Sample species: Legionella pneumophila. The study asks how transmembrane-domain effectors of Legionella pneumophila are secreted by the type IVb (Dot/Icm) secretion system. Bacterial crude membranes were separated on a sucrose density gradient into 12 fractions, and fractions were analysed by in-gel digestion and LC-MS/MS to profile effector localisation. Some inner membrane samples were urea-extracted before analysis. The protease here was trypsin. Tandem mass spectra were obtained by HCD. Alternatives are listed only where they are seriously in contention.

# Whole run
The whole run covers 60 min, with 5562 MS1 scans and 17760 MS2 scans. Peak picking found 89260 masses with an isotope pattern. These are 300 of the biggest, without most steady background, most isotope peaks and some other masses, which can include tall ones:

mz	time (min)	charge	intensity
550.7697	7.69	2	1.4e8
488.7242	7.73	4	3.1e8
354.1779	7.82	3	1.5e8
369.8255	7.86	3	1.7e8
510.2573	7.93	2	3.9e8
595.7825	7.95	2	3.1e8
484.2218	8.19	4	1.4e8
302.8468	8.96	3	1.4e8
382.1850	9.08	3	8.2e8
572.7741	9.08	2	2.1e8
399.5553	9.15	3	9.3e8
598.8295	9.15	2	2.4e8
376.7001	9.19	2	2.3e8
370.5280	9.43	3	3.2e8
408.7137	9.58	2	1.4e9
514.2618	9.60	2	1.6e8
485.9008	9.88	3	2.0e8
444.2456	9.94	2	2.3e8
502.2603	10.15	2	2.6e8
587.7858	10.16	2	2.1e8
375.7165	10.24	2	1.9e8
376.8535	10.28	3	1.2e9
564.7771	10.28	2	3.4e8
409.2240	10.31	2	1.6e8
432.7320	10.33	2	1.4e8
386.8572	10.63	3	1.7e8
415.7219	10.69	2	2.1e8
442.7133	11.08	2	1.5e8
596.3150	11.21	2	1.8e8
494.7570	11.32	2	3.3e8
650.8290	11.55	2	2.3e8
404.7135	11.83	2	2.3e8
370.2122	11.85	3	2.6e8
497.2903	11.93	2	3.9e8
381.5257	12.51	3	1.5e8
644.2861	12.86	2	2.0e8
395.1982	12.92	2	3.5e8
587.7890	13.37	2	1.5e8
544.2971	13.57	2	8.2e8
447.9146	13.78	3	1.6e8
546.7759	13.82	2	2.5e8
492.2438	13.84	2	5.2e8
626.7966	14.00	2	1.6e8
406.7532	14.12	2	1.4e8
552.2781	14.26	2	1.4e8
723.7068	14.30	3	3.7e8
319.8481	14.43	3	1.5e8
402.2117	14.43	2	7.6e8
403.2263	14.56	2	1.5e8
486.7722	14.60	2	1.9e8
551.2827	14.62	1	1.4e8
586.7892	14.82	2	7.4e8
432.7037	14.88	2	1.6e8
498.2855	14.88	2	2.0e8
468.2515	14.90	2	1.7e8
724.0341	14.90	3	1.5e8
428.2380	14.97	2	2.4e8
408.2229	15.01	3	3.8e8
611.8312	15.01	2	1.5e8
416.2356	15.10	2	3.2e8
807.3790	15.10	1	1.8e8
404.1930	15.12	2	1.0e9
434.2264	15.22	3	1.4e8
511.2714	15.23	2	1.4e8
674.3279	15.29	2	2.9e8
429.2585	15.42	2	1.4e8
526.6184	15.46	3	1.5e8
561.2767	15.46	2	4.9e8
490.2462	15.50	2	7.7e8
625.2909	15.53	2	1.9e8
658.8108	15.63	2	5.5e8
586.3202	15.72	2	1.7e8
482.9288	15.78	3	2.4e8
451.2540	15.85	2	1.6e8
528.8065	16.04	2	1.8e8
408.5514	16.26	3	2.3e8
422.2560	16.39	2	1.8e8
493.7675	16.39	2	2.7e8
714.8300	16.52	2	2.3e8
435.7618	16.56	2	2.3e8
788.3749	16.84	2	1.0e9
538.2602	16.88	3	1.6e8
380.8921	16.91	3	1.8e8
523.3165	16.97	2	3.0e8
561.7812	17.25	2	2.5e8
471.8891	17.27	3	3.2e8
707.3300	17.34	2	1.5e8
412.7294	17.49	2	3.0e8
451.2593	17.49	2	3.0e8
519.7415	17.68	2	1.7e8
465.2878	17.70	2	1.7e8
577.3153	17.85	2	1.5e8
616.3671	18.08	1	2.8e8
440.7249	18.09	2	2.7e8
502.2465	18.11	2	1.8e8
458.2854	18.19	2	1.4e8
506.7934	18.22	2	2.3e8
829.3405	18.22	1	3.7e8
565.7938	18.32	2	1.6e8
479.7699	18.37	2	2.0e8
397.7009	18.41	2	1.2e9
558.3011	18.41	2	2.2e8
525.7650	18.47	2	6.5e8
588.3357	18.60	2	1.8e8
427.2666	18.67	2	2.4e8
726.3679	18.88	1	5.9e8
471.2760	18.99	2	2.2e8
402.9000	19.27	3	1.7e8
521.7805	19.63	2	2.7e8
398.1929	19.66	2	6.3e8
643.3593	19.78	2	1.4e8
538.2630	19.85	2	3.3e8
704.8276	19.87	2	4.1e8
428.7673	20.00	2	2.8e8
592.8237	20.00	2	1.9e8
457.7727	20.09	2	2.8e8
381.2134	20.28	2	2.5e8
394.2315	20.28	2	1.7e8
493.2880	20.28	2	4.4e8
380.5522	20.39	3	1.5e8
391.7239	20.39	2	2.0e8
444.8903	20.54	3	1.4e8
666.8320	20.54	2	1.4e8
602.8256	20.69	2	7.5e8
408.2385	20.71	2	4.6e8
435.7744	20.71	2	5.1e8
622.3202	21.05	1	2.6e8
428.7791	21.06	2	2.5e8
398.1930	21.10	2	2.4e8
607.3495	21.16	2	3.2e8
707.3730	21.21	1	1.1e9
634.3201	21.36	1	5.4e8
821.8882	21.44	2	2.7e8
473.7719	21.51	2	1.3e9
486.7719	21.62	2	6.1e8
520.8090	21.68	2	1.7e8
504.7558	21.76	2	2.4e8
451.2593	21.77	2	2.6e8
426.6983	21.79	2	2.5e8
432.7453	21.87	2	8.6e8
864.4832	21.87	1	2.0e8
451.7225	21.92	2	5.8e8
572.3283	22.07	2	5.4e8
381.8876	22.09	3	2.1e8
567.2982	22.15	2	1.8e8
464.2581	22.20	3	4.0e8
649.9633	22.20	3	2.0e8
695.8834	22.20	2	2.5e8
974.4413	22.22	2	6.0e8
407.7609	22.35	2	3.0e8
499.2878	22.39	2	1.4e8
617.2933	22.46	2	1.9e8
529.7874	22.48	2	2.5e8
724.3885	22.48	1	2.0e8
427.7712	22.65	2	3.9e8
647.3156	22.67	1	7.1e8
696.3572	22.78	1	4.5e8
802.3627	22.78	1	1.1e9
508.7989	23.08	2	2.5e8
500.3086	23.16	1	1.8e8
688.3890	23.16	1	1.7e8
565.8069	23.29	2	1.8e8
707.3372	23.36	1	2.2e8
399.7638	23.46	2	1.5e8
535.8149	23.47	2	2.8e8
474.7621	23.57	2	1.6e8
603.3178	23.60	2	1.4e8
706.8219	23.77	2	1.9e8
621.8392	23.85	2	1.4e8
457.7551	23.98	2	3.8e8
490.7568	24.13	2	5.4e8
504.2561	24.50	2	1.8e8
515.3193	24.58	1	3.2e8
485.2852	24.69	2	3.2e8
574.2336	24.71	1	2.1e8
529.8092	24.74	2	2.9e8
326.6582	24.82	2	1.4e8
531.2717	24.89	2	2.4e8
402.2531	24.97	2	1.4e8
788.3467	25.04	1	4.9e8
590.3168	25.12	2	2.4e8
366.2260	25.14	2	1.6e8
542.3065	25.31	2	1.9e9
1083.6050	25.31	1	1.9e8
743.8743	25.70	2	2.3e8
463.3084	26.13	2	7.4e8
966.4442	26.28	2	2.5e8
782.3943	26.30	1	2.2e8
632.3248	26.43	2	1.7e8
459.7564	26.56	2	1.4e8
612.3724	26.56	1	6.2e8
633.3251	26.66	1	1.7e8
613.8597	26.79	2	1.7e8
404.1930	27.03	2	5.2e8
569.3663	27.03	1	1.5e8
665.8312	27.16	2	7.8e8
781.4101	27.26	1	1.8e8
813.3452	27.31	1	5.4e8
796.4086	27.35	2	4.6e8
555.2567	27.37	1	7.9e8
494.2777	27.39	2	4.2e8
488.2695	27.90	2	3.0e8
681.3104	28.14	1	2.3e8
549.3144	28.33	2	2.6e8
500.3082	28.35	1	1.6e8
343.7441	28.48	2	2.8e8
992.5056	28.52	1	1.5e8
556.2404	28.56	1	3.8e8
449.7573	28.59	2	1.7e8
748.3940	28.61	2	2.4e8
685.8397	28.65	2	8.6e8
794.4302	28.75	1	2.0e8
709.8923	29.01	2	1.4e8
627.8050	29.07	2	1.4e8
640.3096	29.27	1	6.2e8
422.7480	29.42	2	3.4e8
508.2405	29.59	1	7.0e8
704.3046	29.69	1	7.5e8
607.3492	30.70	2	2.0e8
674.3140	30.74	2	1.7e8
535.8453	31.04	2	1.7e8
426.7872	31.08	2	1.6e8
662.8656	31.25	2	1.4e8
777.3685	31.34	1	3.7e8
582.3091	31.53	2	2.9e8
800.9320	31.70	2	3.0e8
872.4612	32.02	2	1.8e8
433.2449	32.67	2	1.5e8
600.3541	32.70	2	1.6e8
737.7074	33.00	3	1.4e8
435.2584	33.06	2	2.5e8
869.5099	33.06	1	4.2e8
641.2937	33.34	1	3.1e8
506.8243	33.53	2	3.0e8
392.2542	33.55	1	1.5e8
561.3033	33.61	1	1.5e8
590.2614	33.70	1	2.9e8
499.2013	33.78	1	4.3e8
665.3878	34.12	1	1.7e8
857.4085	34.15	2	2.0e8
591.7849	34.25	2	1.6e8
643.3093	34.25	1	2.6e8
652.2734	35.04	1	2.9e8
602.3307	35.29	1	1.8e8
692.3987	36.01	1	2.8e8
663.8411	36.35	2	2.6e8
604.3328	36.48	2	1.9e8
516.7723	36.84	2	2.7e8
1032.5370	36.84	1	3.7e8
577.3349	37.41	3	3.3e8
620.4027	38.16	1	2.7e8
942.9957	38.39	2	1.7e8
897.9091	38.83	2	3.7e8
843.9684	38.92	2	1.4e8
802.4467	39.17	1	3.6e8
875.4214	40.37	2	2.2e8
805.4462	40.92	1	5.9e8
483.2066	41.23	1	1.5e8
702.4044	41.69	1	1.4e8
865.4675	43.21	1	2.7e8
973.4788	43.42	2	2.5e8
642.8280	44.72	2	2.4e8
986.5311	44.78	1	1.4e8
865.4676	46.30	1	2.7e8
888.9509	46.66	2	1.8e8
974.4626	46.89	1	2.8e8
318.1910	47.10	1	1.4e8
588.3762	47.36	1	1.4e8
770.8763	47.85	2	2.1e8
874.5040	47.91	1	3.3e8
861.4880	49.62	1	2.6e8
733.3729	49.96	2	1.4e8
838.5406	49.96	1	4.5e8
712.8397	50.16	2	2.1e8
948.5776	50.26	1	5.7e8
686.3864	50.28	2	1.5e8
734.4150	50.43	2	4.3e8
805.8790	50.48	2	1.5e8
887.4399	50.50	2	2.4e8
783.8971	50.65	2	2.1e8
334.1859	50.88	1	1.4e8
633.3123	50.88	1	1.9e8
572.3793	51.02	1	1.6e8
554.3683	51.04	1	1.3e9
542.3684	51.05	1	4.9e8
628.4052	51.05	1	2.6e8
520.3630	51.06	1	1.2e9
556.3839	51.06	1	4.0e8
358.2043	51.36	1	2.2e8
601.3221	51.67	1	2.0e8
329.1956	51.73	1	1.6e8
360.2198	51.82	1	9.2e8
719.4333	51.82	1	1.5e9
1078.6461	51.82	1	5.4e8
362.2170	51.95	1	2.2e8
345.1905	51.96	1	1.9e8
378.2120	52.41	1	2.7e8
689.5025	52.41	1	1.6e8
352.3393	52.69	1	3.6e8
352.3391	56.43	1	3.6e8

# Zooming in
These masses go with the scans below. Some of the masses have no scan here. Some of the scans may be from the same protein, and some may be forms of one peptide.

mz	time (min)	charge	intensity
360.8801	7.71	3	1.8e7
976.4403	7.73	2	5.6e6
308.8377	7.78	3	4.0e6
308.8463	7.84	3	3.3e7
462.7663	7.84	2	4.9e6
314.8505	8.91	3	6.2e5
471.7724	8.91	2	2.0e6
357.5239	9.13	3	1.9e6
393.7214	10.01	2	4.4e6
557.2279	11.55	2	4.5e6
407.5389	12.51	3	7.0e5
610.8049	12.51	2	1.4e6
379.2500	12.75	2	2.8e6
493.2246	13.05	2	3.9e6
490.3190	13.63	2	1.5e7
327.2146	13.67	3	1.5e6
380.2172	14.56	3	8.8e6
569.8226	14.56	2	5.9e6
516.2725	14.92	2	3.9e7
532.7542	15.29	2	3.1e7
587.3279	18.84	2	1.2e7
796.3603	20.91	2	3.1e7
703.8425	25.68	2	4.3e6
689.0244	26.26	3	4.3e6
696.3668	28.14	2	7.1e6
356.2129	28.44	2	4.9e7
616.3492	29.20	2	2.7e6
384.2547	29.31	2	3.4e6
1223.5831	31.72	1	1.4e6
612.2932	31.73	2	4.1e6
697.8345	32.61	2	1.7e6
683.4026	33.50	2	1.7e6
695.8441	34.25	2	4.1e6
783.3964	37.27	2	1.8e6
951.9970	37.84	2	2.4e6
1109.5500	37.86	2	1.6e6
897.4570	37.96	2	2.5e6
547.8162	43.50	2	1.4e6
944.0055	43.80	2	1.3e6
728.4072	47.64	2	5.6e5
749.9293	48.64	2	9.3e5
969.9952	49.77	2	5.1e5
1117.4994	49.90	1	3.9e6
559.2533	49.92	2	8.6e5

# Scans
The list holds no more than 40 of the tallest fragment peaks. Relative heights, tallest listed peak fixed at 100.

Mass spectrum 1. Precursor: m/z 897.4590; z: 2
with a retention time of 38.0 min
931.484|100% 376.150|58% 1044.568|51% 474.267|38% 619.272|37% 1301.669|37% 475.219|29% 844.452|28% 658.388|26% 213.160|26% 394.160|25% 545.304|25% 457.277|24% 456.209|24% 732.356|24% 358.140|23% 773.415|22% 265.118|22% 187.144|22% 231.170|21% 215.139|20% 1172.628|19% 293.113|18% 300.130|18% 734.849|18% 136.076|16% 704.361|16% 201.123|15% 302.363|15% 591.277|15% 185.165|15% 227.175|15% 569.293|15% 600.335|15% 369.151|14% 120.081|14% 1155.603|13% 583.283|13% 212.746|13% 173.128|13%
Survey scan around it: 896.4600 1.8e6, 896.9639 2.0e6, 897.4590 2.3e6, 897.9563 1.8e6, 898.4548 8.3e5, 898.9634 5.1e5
Putative peptide: EYTVEQLSADLAGAQAK 0.90
Annotated peaks: {"931.484": "y10", "376.150": "b3-18", "1044.568": "y11", "474.267": "y5", "1301.669": "y13", "475.219": "b4-18", "844.452": "y9", "658.388": "y7", "394.160": "b3", "545.304": "y6", "773.415": "y8", "265.118": "a2", "1172.628": "y12", "293.113": "b2", "136.076": "Imm-Y", "201.123": "y2-17", "1155.603": "y12-17"}

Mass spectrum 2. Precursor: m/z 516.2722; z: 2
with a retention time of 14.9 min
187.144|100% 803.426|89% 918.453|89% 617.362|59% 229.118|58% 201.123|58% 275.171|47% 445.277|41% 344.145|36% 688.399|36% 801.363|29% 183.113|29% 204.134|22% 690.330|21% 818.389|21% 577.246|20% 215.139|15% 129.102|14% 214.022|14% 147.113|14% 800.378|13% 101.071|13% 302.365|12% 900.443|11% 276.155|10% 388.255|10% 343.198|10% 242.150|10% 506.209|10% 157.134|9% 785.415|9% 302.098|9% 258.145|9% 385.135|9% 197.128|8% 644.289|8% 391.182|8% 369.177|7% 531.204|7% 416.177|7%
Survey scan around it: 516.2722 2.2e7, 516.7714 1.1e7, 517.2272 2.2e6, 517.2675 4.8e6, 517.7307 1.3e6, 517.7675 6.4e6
Putative peptide: IDDATAGLAGK 0.99
Annotated peaks: {"803.426": "y9", "918.453": "y10", "617.362": "y7", "229.118": "b2", "201.123": "a2", "275.171": "y3", "445.277": "y5", "344.145": "b3", "688.399": "y8", "204.134": "y2", "129.102": "y1-18", "147.113": "y1", "900.443": "y10-18", "388.255": "y4", "343.198": "internal-TAGL", "242.150": "internal-AGL", "785.415": "y9-18", "302.098": "internal-DDA", "258.145": "y3-17", "644.289": "b7"}

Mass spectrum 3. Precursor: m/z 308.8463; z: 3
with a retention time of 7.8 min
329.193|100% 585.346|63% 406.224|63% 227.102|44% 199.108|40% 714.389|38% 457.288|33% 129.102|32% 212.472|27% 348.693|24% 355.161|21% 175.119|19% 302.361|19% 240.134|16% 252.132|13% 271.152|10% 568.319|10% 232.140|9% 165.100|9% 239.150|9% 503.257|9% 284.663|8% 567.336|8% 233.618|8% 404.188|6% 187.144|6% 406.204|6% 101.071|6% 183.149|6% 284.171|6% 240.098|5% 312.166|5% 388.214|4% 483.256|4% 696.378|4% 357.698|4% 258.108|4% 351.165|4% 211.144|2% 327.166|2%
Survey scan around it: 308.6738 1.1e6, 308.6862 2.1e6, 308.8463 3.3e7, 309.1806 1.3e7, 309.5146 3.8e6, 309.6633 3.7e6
Putative peptide: LPEQKPGR 0.99
Annotated peaks: {"329.193": "y3", "585.346": "y5", "406.224": "y7(2+)", "227.102": "internal-PE", "199.108": "internal-PE-28", "714.389": "y6", "457.288": "y4", "348.693": "y6-18(2+)", "355.161": "internal-PEQ", "175.119": "y1", "271.152": "y7(3+)", "568.319": "y5-17", "232.140": "y2", "165.100": "y3(2+)", "284.663": "y5-17(2+)", "101.071": "Imm-Q", "183.149": "a2", "240.098": "internal-EQ-18", "312.166": "y3-17", "483.256": "internal-PEQK", "696.378": "y6-18", "357.698": "y6(2+)", "258.108": "internal-EQ", "211.144": "b2"}

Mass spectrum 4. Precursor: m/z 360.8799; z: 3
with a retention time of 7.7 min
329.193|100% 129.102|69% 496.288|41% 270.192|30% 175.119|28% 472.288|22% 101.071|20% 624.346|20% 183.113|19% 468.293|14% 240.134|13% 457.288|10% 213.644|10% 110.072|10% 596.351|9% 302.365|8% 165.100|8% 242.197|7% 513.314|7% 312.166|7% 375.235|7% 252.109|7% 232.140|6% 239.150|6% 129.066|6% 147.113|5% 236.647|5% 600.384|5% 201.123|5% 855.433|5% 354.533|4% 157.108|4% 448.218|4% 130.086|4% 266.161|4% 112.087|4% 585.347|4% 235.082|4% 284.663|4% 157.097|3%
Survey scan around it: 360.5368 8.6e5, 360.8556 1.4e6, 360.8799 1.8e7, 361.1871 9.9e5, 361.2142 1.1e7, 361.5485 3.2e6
Relative to scan 3, this peptide measures about 156.10 Da heavier. The peaks in common include that scan's y1, y2, y3, y3(2+), y4 and y5.
Putative peptide: RLPEQKPGR 0.99
Annotated peaks: {"329.193": "y3", "496.288": "b4", "270.192": "b2", "175.119": "y1", "101.071": "Imm-Q", "624.346": "b5", "468.293": "a4", "240.134": "b4-17(2+)", "457.288": "y4", "596.351": "a5", "165.100": "y3(2+)", "242.197": "a2", "312.166": "y3-17", "232.140": "y2", "157.108": "y1-18", "112.087": "Imm-R-17", "585.347": "y5", "284.663": "y5-17(2+)"}

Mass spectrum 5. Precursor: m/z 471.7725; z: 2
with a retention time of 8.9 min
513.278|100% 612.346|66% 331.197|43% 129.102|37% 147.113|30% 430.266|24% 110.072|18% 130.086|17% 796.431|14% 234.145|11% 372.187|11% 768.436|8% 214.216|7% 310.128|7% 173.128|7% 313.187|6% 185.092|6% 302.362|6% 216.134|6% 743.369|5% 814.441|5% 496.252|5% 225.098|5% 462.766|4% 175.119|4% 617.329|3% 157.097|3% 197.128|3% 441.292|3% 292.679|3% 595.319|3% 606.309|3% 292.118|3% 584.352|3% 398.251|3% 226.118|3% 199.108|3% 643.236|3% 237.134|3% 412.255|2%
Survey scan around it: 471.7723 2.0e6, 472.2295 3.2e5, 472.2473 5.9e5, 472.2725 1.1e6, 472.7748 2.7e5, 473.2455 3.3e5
Putative peptide: RLQDVPSK 0.99
Annotated peaks: {"513.278": "b4", "612.346": "b5", "331.197": "y3", "129.102": "y1-18", "147.113": "y1", "430.266": "y4", "130.086": "y1-17", "796.431": "b7", "234.145": "y2", "768.436": "a7", "313.187": "y3-18", "185.092": "internal-PS", "216.134": "y2-18", "496.252": "b4-17", "462.766": "parent-18(2+)", "157.097": "internal-PS-28", "197.128": "internal-VP", "595.319": "b5-17", "584.352": "a5", "398.251": "b3", "412.255": "y4-18"}

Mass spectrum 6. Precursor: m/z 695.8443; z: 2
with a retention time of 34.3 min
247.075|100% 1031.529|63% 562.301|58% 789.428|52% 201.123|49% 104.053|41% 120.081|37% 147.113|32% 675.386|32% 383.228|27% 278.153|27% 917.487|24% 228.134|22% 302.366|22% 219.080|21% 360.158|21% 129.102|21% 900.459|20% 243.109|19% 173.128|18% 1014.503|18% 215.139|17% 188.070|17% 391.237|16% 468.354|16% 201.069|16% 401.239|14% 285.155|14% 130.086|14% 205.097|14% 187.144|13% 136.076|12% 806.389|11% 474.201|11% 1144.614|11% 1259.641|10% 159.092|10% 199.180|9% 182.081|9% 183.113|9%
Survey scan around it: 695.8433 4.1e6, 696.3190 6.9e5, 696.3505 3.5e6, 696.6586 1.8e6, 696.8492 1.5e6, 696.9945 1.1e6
Putative peptide: MDINQNLGNLMK 0.99
Annotated peaks: {"247.075": "b2", "1031.529": "y9", "562.301": "y5", "789.428": "y7", "104.053": "Imm-M", "147.113": "y1", "675.386": "y6", "278.153": "y2", "917.487": "y8", "228.134": "internal-IN", "219.080": "a2", "360.158": "b3", "129.102": "y1-18", "900.459": "y8-17", "243.109": "internal-NQ", "1014.503": "y9-17", "391.237": "y3", "285.155": "internal-NLG", "130.086": "y1-17", "474.201": "b4", "1144.614": "y10", "1259.641": "y11"}

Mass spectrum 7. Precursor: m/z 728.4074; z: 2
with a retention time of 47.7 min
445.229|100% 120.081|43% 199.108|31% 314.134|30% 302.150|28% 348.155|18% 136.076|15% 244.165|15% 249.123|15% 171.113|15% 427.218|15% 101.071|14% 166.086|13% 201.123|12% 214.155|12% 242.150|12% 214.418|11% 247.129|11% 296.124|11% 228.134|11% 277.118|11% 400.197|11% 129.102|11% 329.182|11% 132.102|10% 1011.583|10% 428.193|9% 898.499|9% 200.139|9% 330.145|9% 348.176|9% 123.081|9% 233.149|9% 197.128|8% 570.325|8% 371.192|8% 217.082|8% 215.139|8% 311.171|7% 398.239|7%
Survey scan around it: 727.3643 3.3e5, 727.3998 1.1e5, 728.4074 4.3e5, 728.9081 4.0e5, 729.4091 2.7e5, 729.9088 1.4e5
Putative peptide: ISQLTAGLNIPTDL 0.99
Annotated peaks: {"445.229": "y4", "314.134": "internal-PTD", "427.218": "y4-18", "101.071": "Imm-Q", "201.123": "b2", "242.150": "internal-AGL", "247.129": "y2", "296.124": "internal-PTD-18", "329.182": "b3", "132.102": "y1", "1011.583": "b10", "898.499": "b9", "348.176": "y3", "311.171": "b3-18", "398.239": "internal-GLNI"}

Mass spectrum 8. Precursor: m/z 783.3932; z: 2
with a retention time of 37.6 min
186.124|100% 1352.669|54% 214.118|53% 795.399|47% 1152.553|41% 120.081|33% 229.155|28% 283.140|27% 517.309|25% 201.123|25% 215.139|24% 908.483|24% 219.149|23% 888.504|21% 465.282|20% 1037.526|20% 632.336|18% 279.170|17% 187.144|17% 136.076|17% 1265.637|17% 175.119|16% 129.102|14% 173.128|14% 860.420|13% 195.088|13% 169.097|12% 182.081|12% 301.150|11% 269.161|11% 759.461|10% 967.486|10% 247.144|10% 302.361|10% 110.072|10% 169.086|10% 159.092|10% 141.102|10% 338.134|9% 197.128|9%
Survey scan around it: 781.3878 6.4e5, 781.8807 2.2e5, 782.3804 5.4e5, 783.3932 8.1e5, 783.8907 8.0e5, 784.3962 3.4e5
Putative peptide: NVSLDEIYDATAVR 0.99
Annotated peaks: {"186.124": "a2", "1352.669": "y12", "214.118": "b2", "795.399": "y7", "1152.553": "y10", "283.140": "b3-18", "517.309": "y5", "201.123": "internal-SL", "908.483": "y8", "1037.526": "y9", "632.336": "y6", "136.076": "Imm-Y", "1265.637": "y11", "175.119": "y1", "173.128": "internal-SL-28", "301.150": "b3"}

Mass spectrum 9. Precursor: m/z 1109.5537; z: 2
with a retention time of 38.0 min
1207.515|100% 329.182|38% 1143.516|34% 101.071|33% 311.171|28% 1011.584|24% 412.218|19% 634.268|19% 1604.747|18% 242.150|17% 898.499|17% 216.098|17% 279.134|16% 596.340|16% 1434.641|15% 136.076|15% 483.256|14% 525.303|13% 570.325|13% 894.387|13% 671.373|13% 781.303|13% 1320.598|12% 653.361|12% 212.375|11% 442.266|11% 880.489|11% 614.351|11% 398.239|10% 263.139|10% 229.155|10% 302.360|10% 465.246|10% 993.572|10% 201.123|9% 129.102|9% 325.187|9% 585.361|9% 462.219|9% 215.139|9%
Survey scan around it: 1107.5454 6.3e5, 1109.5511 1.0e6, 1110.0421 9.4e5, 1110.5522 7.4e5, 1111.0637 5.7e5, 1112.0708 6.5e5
Compared with scan 7, the neutral mass is about 762.29 Da heavier. Shared peaks include that scan's b2, b3, b9 and b10. Moved by the same mass: that scan's y1 to 894.387 (y8 here), y4 to 1207.515 (y11 here).
Putative peptide: ISQLTAGLNIPTDLM(ox)GDKEGE 0.99
Annotated peaks: {"1207.515": "y11", "329.182": "b3", "1143.516": "y11-64", "101.071": "Imm-Q", "311.171": "b3-18", "1011.584": "b10", "634.268": "y6", "1604.747": "y15", "242.150": "internal-QL", "898.499": "b9", "216.098": "internal-SQ", "596.340": "b6-18", "1434.641": "y13", "525.303": "b5-18", "894.387": "y8", "671.373": "b7", "781.303": "y7", "1320.598": "y12", "653.361": "b7-18", "442.266": "b4", "880.489": "b9-18", "614.351": "b6", "398.239": "internal-GLNI", "993.572": "b10-18", "201.123": "b2", "325.187": "internal-NIP", "462.219": "y4", "215.139": "internal-LT"}

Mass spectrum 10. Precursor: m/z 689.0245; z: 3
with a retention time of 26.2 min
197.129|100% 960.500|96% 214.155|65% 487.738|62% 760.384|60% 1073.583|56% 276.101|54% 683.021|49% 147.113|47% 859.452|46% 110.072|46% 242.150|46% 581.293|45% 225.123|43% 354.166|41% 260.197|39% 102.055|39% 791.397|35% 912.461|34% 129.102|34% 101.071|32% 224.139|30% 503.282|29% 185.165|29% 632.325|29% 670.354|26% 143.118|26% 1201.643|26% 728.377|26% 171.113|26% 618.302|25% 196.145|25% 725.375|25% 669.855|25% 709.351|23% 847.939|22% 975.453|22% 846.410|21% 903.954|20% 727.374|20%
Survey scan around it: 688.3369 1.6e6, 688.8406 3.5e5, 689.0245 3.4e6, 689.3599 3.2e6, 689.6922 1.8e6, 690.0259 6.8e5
Putative peptide: QLEIDQHQITVQENEIK 0.99
Annotated peaks: {"960.500": "y8", "214.155": "a2", "487.738": "b8-18(2+)", "760.384": "y6", "1073.583": "y9", "683.021": "parent-18(3+)", "147.113": "y1", "859.452": "y7", "110.072": "Imm-H", "242.150": "b2", "581.293": "b5-18", "225.123": "b2-17", "354.166": "b3-17", "260.197": "y2", "102.055": "Imm-E", "791.397": "y13(2+)", "912.461": "y15(2+)", "129.102": "y1-18", "101.071": "a1", "224.139": "b2-18", "503.282": "y4", "632.325": "y5", "670.354": "y11(2+) M+1", "1201.643": "y10", "725.375": "y12-17(2+)", "669.855": "y11(2+)", "709.351": "b6-18", "847.939": "y14(2+)", "975.453": "b8-17", "846.410": "b7-18", "903.954": "y15-17(2+)"}

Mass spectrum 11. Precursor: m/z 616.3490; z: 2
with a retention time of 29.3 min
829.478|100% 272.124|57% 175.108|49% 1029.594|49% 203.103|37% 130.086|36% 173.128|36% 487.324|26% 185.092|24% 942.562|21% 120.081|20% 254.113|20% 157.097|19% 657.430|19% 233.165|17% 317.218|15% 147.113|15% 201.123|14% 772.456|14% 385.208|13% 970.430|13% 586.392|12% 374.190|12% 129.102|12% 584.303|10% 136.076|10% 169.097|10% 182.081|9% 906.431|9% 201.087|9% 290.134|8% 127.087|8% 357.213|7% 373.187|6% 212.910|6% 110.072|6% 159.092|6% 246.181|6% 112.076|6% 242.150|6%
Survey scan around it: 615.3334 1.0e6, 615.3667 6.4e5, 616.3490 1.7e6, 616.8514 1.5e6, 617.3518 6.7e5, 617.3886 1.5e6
Putative peptide: TTSIGDAVGLAVK 0.99
Annotated peaks: {"829.478": "y9", "272.124": "b3-18", "175.108": "a2", "1029.594": "y11", "203.103": "b2", "130.086": "y1-17", "173.128": "internal-SI-28", "487.324": "y5", "185.092": "b2-18", "942.562": "y10", "157.097": "internal-VG", "657.430": "y7", "317.218": "y3", "147.113": "y1", "201.123": "internal-SI", "772.456": "y8", "385.208": "b4-18", "586.392": "y6", "129.102": "y1-18", "290.134": "b3", "246.181": "y2", "242.150": "internal-GLA"}

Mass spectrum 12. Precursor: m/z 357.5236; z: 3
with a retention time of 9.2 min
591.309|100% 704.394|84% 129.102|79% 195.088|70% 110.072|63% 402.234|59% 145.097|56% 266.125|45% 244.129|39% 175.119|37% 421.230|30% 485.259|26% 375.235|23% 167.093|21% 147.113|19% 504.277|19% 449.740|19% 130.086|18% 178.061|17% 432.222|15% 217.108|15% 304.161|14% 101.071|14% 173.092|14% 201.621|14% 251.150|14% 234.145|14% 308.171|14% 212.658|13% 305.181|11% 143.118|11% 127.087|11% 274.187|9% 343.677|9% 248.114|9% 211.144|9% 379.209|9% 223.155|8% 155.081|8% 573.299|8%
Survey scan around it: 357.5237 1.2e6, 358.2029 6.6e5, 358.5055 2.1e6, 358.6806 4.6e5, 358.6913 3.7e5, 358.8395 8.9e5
Putative peptide: TAGHLSETVR 0.99
Annotated peaks: {"591.309": "y5", "704.394": "y6", "195.088": "internal-GH", "110.072": "Imm-H", "145.097": "a2", "266.125": "internal-AGH", "244.129": "y4-17(2+)", "175.119": "y1", "421.230": "y7(2+)", "485.259": "y9(2+)", "375.235": "y3", "167.093": "internal-GH-28", "504.277": "y4", "449.740": "y8(2+)", "173.092": "b2", "251.150": "internal-HL", "308.171": "internal-GHL", "274.187": "y2", "379.209": "internal-AGHL", "223.155": "internal-HL-28", "155.081": "b2-18", "573.299": "y5-18"}

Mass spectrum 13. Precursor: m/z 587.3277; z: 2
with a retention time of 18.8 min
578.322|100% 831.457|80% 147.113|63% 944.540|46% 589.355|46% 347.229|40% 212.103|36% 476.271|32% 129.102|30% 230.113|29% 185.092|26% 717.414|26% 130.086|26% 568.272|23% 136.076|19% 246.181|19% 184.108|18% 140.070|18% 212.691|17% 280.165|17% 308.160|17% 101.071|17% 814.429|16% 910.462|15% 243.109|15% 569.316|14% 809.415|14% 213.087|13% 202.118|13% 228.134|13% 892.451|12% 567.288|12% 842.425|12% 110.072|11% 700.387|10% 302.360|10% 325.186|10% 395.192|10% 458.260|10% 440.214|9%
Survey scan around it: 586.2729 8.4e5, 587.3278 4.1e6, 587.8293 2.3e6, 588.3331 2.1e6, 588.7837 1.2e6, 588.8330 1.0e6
Putative peptide: QTINQLETVK 0.99
Annotated peaks: {"578.322": "parent-18(2+)", "831.457": "y7", "147.113": "y1", "944.540": "y8", "589.355": "y5", "347.229": "y3", "212.103": "b2-18", "476.271": "y4", "129.102": "y1-18", "230.113": "b2", "717.414": "y6", "130.086": "y1-17", "568.272": "b5-17", "246.181": "y2", "101.071": "a1", "814.429": "y7-17", "910.462": "b8-18", "243.109": "internal-NQ", "809.415": "b7-18", "213.087": "b2-17", "202.118": "a2", "228.134": "internal-IN", "567.288": "b5-18", "700.387": "y6-17", "325.186": "b3-18", "458.260": "y4-18", "440.214": "b4-17"}

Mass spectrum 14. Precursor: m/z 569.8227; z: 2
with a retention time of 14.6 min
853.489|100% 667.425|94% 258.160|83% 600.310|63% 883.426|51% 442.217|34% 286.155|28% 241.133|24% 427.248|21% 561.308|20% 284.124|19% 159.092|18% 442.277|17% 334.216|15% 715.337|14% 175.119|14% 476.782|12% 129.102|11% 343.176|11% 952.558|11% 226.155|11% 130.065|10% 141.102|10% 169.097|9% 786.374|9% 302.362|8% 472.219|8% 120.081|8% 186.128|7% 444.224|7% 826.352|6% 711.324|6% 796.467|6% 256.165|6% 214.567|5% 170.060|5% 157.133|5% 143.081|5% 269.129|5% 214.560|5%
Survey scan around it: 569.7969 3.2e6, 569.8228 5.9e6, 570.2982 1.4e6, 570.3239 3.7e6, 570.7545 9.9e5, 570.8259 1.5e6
Putative peptide: WVGEPKPVAR 0.99
Annotated peaks: {"853.489": "y8", "667.425": "y6", "258.160": "a2", "286.155": "b2", "427.248": "y8(2+)", "561.308": "parent-17(2+)", "284.124": "internal-GEP", "159.092": "Imm-W", "442.277": "y4", "334.216": "y6(2+)", "175.119": "y1", "476.782": "y9(2+)", "343.176": "b3", "952.558": "y9", "226.155": "internal-PK", "472.219": "b4", "444.224": "a4", "796.467": "y7"}

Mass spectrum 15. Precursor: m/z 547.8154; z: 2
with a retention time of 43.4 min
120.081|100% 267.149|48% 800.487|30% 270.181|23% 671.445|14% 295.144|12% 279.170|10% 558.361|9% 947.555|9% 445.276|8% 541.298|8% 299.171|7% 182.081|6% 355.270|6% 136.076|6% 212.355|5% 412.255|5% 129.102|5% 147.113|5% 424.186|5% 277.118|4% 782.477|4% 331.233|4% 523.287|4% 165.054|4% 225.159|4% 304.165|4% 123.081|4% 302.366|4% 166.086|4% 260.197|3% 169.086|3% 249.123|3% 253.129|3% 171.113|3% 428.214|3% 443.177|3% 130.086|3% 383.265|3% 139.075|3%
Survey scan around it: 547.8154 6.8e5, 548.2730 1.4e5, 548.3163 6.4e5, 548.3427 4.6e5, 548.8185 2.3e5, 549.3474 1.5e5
Putative peptide: FFELINAIK 0.99
Annotated peaks: {"120.081": "Imm-F", "267.149": "a2", "800.487": "y7", "671.445": "y6", "295.144": "b2", "558.361": "y5", "947.555": "y8", "445.276": "y4", "299.171": "internal-INA", "412.255": "internal-LINA", "129.102": "y1-18", "147.113": "y1", "424.186": "b3", "277.118": "internal-FE", "782.477": "y7-18", "331.233": "y3", "260.197": "y2", "249.123": "internal-FE-28", "130.086": "y1-17"}

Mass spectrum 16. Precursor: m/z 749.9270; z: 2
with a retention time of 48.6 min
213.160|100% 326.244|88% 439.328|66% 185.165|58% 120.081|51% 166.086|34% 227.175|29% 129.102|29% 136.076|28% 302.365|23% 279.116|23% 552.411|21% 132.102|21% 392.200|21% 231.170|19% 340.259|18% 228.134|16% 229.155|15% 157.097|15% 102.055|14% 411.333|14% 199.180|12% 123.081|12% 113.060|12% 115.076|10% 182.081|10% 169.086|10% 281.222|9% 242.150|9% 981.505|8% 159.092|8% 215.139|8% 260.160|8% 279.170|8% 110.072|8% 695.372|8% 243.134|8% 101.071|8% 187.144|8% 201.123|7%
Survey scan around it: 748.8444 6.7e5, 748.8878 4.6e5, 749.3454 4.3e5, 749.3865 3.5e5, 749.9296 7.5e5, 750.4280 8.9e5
Putative peptide: VIILLTDGANNSGVL 0.90
Annotated peaks: {"213.160": "b2", "326.244": "b3", "439.328": "b4", "185.165": "a2", "227.175": "internal-II", "129.102": "internal-GV-28", "552.411": "b5", "132.102": "y1", "231.170": "y2", "340.259": "internal-IIL", "157.097": "internal-GV", "411.333": "a4", "199.180": "internal-II-28", "215.139": "internal-LT", "187.144": "internal-LT-28"}

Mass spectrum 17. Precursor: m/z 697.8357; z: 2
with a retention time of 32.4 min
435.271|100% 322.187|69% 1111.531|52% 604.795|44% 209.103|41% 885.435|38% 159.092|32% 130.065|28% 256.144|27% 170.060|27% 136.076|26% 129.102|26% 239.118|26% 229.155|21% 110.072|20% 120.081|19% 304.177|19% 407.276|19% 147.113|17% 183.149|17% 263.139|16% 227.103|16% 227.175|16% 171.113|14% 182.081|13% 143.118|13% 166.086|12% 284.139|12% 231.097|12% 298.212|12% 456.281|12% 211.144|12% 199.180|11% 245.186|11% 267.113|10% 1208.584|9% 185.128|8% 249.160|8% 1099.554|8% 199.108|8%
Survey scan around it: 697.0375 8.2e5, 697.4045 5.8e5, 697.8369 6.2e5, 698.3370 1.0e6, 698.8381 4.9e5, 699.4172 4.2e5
Putative peptide: WPPEPSYDYIK 0.85
Annotated peaks: {"1111.531": "y9", "604.795": "y10(2+)", "885.435": "y7", "159.092": "Imm-W", "256.144": "a2", "136.076": "Imm-Y", "129.102": "y1-18", "147.113": "y1", "284.139": "b2", "1208.584": "y10"}

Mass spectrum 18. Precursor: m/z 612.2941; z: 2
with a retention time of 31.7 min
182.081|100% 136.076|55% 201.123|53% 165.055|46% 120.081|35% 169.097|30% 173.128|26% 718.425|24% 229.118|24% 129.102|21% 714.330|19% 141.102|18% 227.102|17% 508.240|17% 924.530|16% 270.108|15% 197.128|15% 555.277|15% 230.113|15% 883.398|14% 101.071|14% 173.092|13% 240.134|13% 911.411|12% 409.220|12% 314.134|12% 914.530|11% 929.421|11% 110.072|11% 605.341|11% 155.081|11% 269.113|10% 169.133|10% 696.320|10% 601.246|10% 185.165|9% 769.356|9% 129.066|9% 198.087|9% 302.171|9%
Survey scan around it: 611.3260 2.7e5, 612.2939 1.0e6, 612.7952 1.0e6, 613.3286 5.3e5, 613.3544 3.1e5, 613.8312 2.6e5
Putative peptide: ATDPESLQSIY 0.99
Annotated peaks: {"182.081": "y1", "136.076": "Imm-Y", "714.330": "b7", "270.108": "b3-18", "555.277": "internal-PESLQ", "101.071": "Imm-Q", "173.092": "b2", "911.411": "b9-18", "314.134": "internal-TDP", "929.421": "b9", "155.081": "b2-18", "696.320": "b7-18", "601.246": "b6"}

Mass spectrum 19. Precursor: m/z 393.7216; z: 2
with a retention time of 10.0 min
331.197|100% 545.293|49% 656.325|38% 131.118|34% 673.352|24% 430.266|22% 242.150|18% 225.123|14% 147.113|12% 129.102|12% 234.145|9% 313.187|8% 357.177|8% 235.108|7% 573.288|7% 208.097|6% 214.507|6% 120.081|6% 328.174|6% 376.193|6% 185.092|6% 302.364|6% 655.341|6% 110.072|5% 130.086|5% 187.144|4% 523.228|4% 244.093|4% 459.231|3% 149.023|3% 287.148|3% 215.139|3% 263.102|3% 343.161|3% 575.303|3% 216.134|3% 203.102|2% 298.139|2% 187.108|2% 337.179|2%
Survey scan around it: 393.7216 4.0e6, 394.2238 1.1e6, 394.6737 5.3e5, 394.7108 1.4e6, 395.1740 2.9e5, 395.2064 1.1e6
Compared with scan 5, this peptide measures about 156.10 Da lighter. Recurring here: scan 5's y1, y2, y3 and y4. Shifted by that mass: that scan's b3 to 242.150 (b2 here), b4 to 357.177 (b3 here).
Putative peptide: LQDVPSK 0.99
Annotated peaks: {"331.197": "y3", "545.293": "y5", "656.325": "y6-17", "673.352": "y6", "430.266": "y4", "242.150": "b2", "225.123": "b2-17", "147.113": "y1", "129.102": "y1-18", "234.145": "y2", "313.187": "y3-18", "357.177": "b3", "328.174": "y6-18(2+)", "185.092": "internal-PS", "655.341": "y6-18", "130.086": "y1-17", "244.093": "internal-QD", "343.161": "internal-QDV", "216.134": "y2-18", "337.179": "y6(2+)"}

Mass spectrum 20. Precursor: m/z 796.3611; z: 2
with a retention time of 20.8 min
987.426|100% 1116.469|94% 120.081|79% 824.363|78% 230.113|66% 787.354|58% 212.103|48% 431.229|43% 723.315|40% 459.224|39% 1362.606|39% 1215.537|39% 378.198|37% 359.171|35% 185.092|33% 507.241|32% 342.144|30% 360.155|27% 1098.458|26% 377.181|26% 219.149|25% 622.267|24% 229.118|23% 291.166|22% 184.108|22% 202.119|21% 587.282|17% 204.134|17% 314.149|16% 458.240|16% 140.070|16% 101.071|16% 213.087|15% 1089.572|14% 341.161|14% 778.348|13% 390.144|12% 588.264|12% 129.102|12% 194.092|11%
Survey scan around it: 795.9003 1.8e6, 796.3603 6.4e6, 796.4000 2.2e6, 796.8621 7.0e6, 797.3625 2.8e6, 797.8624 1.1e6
Putative peptide: QTFVEYTTDESSGK 0.99
Annotated peaks: {"987.426": "y9", "1116.469": "y10", "120.081": "Imm-F", "824.363": "y8", "230.113": "b2", "787.354": "parent-18(2+)", "212.103": "b2-18", "723.315": "y7", "459.224": "b4-17", "1362.606": "y12", "1215.537": "y11", "378.198": "y4", "359.171": "b3-18", "507.241": "y5", "360.155": "b3-17", "1098.458": "y10-18", "377.181": "b3", "622.267": "y6", "229.118": "internal-VE", "291.166": "y3", "202.119": "a2", "587.282": "b5-18", "204.134": "y2", "458.240": "b4-18", "101.071": "a1", "213.087": "b2-17", "588.264": "b5-17", "129.102": "y1-18"}

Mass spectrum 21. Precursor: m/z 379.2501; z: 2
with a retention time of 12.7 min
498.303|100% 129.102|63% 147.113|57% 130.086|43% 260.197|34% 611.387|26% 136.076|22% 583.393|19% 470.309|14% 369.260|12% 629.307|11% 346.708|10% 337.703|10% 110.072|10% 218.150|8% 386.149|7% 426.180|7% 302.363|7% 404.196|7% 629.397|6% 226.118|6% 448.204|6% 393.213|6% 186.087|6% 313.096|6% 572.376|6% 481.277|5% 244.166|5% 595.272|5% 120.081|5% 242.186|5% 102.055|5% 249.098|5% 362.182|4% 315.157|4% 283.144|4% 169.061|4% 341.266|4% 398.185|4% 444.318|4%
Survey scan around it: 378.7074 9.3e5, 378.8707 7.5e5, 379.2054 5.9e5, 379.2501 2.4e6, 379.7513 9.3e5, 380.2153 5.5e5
Putative peptide: KNAAIIK 0.65
Annotated peaks: {"498.303": "b5", "129.102": "y1-18", "147.113": "y1", "130.086": "y1-17", "260.197": "y2", "611.387": "b6", "583.393": "a6", "470.309": "a5", "629.397": "y6", "226.118": "b2-17", "186.087": "internal-NA", "481.277": "b5-17", "242.186": "y2-18", "444.318": "y4"}

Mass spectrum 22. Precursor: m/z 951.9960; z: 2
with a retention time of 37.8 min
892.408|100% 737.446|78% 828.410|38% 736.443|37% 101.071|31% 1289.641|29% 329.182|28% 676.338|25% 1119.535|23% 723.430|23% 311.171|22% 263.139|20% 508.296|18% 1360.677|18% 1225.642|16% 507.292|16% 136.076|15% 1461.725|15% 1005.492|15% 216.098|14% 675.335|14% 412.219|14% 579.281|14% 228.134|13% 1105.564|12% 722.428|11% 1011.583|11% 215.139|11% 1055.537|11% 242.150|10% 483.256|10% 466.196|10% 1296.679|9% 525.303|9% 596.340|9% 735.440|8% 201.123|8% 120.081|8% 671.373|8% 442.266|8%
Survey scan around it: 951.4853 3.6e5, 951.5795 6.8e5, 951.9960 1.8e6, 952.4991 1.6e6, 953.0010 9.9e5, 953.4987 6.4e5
Relative to scan 9, this peptide measures about 315.12 Da lighter. Shared peaks include that scan's b2, b3, b4, b7 and b10. Moved by the same mass: that scan's y7 to 466.196 (y4 here), y8 to 579.281 (y5 here), y11 to 892.408 (y8 here), y12 to 1005.492 (y9 here), y13 to 1119.535 (y10 here).
Putative peptide: ISQLTAGLNIPTDLM(ox)GDK 0.99
Annotated peaks: {"892.408": "y8", "828.410": "y8-64", "101.071": "Imm-Q", "1289.641": "y12", "329.182": "b3", "1119.535": "y10", "311.171": "b3-18", "1360.677": "y13", "1225.642": "y12-64", "1461.725": "y14", "1005.492": "y9", "216.098": "internal-SQ", "579.281": "y5", "228.134": "internal-LN", "1011.583": "b10", "215.139": "internal-LT", "1055.537": "y10-64", "242.150": "internal-QL", "466.196": "y4", "1296.679": "y13-64", "525.303": "b5-18", "596.340": "b6-18", "201.123": "b2", "671.373": "b7", "442.266": "b4"}

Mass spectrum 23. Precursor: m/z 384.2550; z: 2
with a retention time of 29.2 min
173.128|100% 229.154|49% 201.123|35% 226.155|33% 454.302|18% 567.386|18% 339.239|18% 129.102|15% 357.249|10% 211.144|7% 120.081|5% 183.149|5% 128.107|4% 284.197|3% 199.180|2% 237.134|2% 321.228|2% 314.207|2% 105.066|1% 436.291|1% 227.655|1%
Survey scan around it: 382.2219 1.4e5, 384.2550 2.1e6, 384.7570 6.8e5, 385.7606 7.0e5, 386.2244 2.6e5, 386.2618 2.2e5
Putative peptide: SILPKPL 0.95
Annotated peaks: {"173.128": "a2", "229.154": "y2", "201.123": "b2", "226.155": "internal-PK", "454.302": "y4", "567.386": "y5", "339.239": "y3-18", "357.249": "y3", "211.144": "y2-18", "284.197": "y5(2+)", "314.207": "b3", "436.291": "y4-18", "227.655": "y4(2+)"}

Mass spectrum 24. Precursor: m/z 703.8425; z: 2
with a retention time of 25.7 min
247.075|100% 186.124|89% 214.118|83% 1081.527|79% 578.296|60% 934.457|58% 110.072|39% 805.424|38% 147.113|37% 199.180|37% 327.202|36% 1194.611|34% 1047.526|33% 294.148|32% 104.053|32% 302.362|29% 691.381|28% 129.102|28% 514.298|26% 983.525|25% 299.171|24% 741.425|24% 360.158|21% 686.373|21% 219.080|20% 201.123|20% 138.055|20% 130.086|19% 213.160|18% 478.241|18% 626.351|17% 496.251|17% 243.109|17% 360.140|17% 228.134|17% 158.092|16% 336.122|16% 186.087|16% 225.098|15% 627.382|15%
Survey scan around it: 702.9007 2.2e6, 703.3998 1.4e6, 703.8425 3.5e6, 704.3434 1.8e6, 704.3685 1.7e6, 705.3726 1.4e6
Against scan 6, the neutral mass is about 16.00 Da heavier. Shared peaks include that scan's b2, b3 and y1. Shifted by that mass: that scan's y2 to 294.148, y5 to 578.296, y6 to 691.381, y7 to 805.424, y9 to 1047.526.
Putative peptide: MDINQNLGNLM(ox)K 0.99
Annotated peaks: {"247.075": "b2", "578.296": "y5", "805.424": "y7", "147.113": "y1", "1047.526": "y9", "294.148": "y2", "104.053": "Imm-M", "691.381": "y6", "129.102": "y1-18", "514.298": "y5-64", "983.525": "y9-64", "741.425": "y7-64", "360.158": "b3", "219.080": "a2", "130.086": "y1-17", "627.382": "y6-64"}

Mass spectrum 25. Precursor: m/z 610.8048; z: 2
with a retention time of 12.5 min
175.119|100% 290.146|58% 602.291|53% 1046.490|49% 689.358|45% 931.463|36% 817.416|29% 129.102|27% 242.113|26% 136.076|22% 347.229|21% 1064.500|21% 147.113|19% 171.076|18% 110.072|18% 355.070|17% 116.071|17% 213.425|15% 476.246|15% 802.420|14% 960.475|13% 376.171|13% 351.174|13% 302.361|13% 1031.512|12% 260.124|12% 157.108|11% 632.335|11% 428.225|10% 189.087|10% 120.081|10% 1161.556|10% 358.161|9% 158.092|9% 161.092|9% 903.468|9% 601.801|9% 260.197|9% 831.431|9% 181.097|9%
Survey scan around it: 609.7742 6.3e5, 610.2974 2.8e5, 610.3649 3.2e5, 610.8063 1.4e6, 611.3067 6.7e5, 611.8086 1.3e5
Putative peptide: RAAEQFVEDR 0.99
Annotated peaks: {"175.119": "y1", "290.146": "y2", "602.291": "parent-17(2+)", "1046.490": "b9", "931.463": "b8", "1064.500": "y9", "802.420": "b7", "157.108": "y1-18", "428.225": "b4", "120.081": "Imm-F", "158.092": "y1-17", "903.468": "a8", "601.801": "parent-18(2+)"}

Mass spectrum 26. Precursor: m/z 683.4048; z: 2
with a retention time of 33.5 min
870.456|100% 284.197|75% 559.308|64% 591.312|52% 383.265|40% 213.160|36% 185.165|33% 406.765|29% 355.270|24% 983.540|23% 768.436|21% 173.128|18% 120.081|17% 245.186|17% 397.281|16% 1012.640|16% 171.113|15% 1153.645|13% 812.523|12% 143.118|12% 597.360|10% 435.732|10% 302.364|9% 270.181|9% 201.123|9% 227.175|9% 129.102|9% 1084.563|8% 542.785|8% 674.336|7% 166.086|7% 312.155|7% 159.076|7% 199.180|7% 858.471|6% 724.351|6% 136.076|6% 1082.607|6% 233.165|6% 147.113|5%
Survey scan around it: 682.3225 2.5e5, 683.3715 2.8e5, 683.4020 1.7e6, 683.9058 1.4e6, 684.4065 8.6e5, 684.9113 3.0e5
Putative peptide: LVAVIPVDPSVEK 0.99
Annotated peaks: {"870.456": "y8", "284.197": "b3", "559.308": "y5", "383.265": "b4", "213.160": "b2", "185.165": "a2", "355.270": "a4", "983.540": "y9", "171.113": "internal-VA", "1153.645": "y11", "143.118": "internal-VA-28", "435.732": "y8(2+)", "270.181": "internal-VAV", "129.102": "y1-18", "674.336": "y6", "312.155": "internal-PVD", "1082.607": "y10", "147.113": "y1"}

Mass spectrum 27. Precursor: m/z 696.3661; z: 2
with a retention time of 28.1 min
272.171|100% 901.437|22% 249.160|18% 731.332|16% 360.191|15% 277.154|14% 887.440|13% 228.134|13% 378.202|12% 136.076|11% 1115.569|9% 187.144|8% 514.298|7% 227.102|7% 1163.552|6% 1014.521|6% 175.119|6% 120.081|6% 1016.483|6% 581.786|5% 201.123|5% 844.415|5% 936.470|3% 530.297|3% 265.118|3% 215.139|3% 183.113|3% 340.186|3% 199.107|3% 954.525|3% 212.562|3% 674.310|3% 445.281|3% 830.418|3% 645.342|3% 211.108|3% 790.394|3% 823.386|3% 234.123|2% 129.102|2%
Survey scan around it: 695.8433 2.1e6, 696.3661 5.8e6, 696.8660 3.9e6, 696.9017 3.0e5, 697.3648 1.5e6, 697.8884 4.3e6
Putative peptide: IYTIGLGSEADPR 0.90
Annotated peaks: {"272.171": "y2", "901.437": "y9", "249.160": "a2", "731.332": "y7", "360.191": "b3-18", "277.154": "b2", "228.134": "internal-GLG", "378.202": "b3", "136.076": "Imm-Y", "1115.569": "y11", "187.144": "internal-TI-28", "1014.521": "y10", "175.119": "y1", "844.415": "y8", "530.297": "b5-18", "265.118": "internal-YT", "215.139": "internal-TI", "674.310": "y6"}

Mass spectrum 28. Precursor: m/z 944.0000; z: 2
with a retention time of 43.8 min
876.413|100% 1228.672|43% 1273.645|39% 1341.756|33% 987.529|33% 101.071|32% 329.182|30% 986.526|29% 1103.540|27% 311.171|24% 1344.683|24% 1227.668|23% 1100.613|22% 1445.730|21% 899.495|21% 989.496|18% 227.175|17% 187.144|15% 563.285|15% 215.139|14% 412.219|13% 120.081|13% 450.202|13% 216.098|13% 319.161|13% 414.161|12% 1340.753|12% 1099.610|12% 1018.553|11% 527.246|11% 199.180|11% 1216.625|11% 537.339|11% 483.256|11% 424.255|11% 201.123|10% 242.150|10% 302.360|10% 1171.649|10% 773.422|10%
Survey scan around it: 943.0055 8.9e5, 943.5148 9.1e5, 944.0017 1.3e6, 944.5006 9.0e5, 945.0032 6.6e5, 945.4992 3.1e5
Against scan 22, the neutral mass is about 15.99 Da lighter. The peaks in common include that scan's b2 and b3. Shifted by that mass: that scan's y4 to 450.202, y5 to 563.285, y8 to 876.413, y9 to 989.496, y10 to 1103.540.
Putative peptide: ISQLTAGLNIPTDLMGDK 0.99
Annotated peaks: {"876.413": "y8", "1273.645": "y12", "101.071": "Imm-Q", "329.182": "b3", "1103.540": "y10", "311.171": "b3-18", "1344.683": "y13", "1445.730": "y14", "989.496": "y9", "187.144": "internal-LT-28", "563.285": "y5", "215.139": "internal-LT", "450.202": "y4", "216.098": "internal-SQ", "319.161": "y3", "1216.625": "y11", "424.255": "b4-18", "201.123": "b2", "242.150": "internal-QL"}

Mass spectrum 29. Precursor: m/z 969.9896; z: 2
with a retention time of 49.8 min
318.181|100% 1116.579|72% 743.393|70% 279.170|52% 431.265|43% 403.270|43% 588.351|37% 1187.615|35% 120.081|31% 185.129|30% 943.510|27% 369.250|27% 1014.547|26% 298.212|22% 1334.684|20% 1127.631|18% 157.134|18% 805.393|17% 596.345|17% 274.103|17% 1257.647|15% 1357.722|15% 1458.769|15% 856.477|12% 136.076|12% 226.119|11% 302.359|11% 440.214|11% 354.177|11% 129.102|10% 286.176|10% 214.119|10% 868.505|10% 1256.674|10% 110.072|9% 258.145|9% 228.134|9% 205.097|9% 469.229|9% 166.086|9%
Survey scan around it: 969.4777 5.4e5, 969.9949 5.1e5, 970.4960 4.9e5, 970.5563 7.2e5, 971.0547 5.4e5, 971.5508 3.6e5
Putative peptide: ALTGDFFAPTLSAE(me)LDEK 0.30
Annotated peaks: {"1116.579": "y10", "1187.615": "y11", "120.081": "Imm-F", "185.129": "b2", "1334.684": "y12", "157.134": "a2", "805.393": "y7", "274.103": "internal-TGD", "440.214": "b5-18", "129.102": "y1-18", "286.176": "b3", "258.145": "y2-18"}

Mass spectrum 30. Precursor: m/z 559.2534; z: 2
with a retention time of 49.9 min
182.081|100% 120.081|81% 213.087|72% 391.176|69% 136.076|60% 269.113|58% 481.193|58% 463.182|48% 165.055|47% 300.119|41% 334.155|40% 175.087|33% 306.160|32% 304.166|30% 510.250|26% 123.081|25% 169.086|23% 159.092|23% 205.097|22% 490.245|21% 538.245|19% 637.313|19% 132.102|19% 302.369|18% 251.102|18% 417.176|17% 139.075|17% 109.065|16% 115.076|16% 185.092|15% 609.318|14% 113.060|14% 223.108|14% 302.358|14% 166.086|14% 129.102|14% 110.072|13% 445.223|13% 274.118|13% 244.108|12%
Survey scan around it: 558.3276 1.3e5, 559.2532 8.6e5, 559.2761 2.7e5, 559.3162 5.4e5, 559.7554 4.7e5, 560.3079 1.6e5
Putative peptide: FWGFVPDSY 0.99
Annotated peaks: {"182.081": "y1", "120.081": "Imm-F", "213.087": "internal-PD", "391.176": "b3", "136.076": "Imm-Y", "269.113": "y2", "481.193": "y4", "463.182": "y4-18", "300.119": "internal-PDS", "334.155": "b2", "306.160": "a2", "304.166": "internal-GFV", "510.250": "a4", "159.092": "Imm-W", "205.097": "internal-GF", "490.245": "internal-WGFV", "538.245": "b4", "637.313": "b5", "251.102": "y2-18", "185.092": "internal-PD-28", "609.318": "a5", "244.108": "internal-WG"}

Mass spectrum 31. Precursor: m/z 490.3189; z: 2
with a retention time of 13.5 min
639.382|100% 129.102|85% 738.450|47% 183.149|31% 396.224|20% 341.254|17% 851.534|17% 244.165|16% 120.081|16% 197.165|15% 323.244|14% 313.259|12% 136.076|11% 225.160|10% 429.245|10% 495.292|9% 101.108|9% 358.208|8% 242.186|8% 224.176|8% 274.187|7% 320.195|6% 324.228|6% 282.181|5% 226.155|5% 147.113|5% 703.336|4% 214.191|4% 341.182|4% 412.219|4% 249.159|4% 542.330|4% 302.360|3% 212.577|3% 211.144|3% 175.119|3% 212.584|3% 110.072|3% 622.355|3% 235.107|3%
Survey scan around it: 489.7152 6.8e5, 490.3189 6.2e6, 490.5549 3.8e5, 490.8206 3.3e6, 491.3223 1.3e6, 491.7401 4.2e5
Putative peptide: KIVPIANPK 0.99
Annotated peaks: {"639.382": "y6", "129.102": "y1-18", "738.450": "y7", "396.224": "internal-PIAN", "341.254": "b3", "851.534": "y8", "244.165": "y2", "323.244": "b3-18", "313.259": "a3", "225.160": "b2-17", "429.245": "y4", "101.108": "a1", "358.208": "y3", "242.186": "b2", "224.176": "b2-18", "320.195": "y6(2+)", "324.228": "b3-17", "282.181": "internal-PIA", "226.155": "y2-18", "147.113": "y1", "214.191": "a2", "341.182": "y3-17", "412.219": "y4-17", "542.330": "y5", "211.144": "b4-17(2+)", "622.355": "y6-17"}

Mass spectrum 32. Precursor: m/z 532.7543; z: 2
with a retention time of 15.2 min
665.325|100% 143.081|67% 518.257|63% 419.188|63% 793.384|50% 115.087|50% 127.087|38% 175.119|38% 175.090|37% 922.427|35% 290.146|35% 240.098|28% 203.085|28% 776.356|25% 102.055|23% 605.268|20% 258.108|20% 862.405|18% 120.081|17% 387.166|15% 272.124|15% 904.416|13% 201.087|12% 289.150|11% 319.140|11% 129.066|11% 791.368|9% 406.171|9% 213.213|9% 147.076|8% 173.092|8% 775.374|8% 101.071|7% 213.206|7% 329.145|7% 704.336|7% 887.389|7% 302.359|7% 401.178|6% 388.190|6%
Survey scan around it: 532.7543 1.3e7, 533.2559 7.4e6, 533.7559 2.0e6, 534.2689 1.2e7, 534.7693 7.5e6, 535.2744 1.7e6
Compared with scan 25, the neutral mass is about 156.10 Da lighter. Shared peaks include scan 25's y1 and y2. Moved by the same mass: that scan's b4 to 272.124 (b3 here).
Putative peptide: AAEQFVEDR 0.99
Annotated peaks: {"665.325": "y5", "143.081": "b2", "518.257": "y4", "419.188": "y3", "793.384": "y6", "115.087": "a2", "175.119": "y1", "922.427": "y7", "290.146": "y2", "240.098": "internal-EQ-18", "776.356": "y6-17", "102.055": "Imm-E", "258.108": "internal-EQ", "120.081": "Imm-F", "272.124": "b3", "904.416": "y7-18", "201.087": "internal-AE", "173.092": "internal-AE-28", "101.071": "Imm-Q", "329.145": "internal-AEQ", "401.178": "y3-18", "388.190": "y6-18(2+)"}

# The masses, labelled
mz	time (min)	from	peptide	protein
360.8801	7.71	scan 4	RLPEQKPGR	lepB-1
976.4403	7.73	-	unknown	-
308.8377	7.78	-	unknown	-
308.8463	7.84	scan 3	LPEQKPGR	lepB-1
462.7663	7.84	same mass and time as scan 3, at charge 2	LPEQKPGR	lepB-1
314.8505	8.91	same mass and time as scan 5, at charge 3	RLQDVPSK	VWA domain-containing protein (A0A4Q5N8Q7)
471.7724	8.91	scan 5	RLQDVPSK	VWA domain-containing protein (A0A4Q5N8Q7)
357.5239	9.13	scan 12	TAGHLSETVR	GTP pyrophosphokinase (A0A2S6EZH1)
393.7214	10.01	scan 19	LQDVPSK	VWA domain-containing protein (A0A4Q5N8Q7)
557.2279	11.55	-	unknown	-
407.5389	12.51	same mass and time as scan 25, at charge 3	RAAEQFVEDR	VWA domain-containing protein (A0A4Q5N8Q7)
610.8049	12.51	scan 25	RAAEQFVEDR	VWA domain-containing protein (A0A4Q5N8Q7)
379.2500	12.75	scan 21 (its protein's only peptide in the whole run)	KNAAIIK (uncertain)	ravG, if the peptide is right (rests on one peptide)
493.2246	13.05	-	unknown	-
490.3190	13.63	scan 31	KIVPIANPK	lepB-1
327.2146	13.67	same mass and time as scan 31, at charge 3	KIVPIANPK	lepB-1
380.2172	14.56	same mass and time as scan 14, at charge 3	WVGEPKPVAR	VWA domain-containing protein (A0A4Q5N8Q7)
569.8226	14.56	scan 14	WVGEPKPVAR	VWA domain-containing protein (A0A4Q5N8Q7)
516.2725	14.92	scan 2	IDDATAGLAGK	VWA domain-containing protein (A0A4Q5N8Q7)
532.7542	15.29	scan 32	AAEQFVEDR	VWA domain-containing protein (A0A4Q5N8Q7)
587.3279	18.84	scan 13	QTINQLETVK	VWA domain-containing protein (A0A4Q5N8Q7)
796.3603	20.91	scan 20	QTFVEYTTDESSGK	lepB-1
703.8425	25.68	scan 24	MDINQNLGNLM(ox)K	lpg2755 (or a close relative)
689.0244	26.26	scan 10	QLEIDQHQITVQENEIK	HlyD family secretion protein (A0AAN5PJT6)
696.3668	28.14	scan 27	IYTIGLGSEADPR	VWA domain-containing protein (A0A4Q5N8Q7)
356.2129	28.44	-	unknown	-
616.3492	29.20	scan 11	TTSIGDAVGLAVK	VWA domain-containing protein (A0A4Q5N8Q7)
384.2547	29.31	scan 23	SILPKPL	DUF2157 domain-containing protein (A0AAN5PHD4)
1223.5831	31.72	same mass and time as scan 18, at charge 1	ATDPESLQSIY	VWA domain-containing protein (A0A4Q5N8Q7)
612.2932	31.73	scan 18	ATDPESLQSIY	VWA domain-containing protein (A0A4Q5N8Q7)
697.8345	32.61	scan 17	WPPEPSYDYIK	lepB-1
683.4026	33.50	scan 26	LVAVIPVDPSVEK	argS
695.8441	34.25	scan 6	MDINQNLGNLMK	lpg2755 (or a close relative)
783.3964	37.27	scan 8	NVSLDEIYDATAVR	GTP pyrophosphokinase (A0A2S6EZH1)
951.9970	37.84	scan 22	ISQLTAGLNIPTDLM(ox)GDK	lpg2755
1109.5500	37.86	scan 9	ISQLTAGLNIPTDLM(ox)GDKEGE	lpg2755
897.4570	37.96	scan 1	EYTVEQLSADLAGAQAK	HlyD family secretion protein (A0AAN5PJT6)
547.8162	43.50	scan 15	FFELINAIK	pbpC
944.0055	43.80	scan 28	ISQLTAGLNIPTDLMGDK	lpg2755
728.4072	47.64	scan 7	ISQLTAGLNIPTDL	lpg2755 (or a close relative)
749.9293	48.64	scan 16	VIILLTDGANNSGVL	VWA domain-containing protein (A0A4Q5N8Q7)
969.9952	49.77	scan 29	ALTGDFFAPTLSAE(me)LDEK (only a guess)	VWA domain-containing protein (A0A4Q5N8Q7), if the peptide is right
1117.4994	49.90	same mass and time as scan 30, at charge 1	FWGFVPDSY	lepB-1
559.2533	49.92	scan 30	FWGFVPDSY	lepB-1

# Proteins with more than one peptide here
- Scans 1 and 10: 2 peptides of HlyD family secretion protein (JBJ86_08795, A0AAN5PJT6). These scans cover residues 101-117 and 183-199 of its 350 residues.
- Scans 2, 5, 11, 13, 14, 16, 18, 19, 25, 27 and 32: 11 peptides of VWA domain-containing protein (JBK99_14025, A0A4Q5N8Q7). These scans cover residues 86-95, 130-139, 170-201, 204-218, 234-246 and 280-300 of its 352 residues. Scan 29 may belong here too.
- Scans 3, 4, 17, 20, 30 and 31: 6 peptides of Signal peptidase I (lepB-1, Q5ZUD3). These scans cover residues 38-46, 106-114, 123-133, 159-172 and 223-231 of its 260 residues.
- Scans 6, 7, 9, 22, 24 and 28: 4 peptides of Nucleoid-associated protein lpg2755 (lpg2755, Q5ZRX1). These scans cover residues 1-12 and 92-112 of its 112 residues. 2 of the peptides could also come from a close relative.
- Scans 8 and 12: 2 peptides of GTP pyrophosphokinase (C3928_07335, A0A2S6EZH1). These scans cover residues 166-175 and 272-285 of its 734 residues.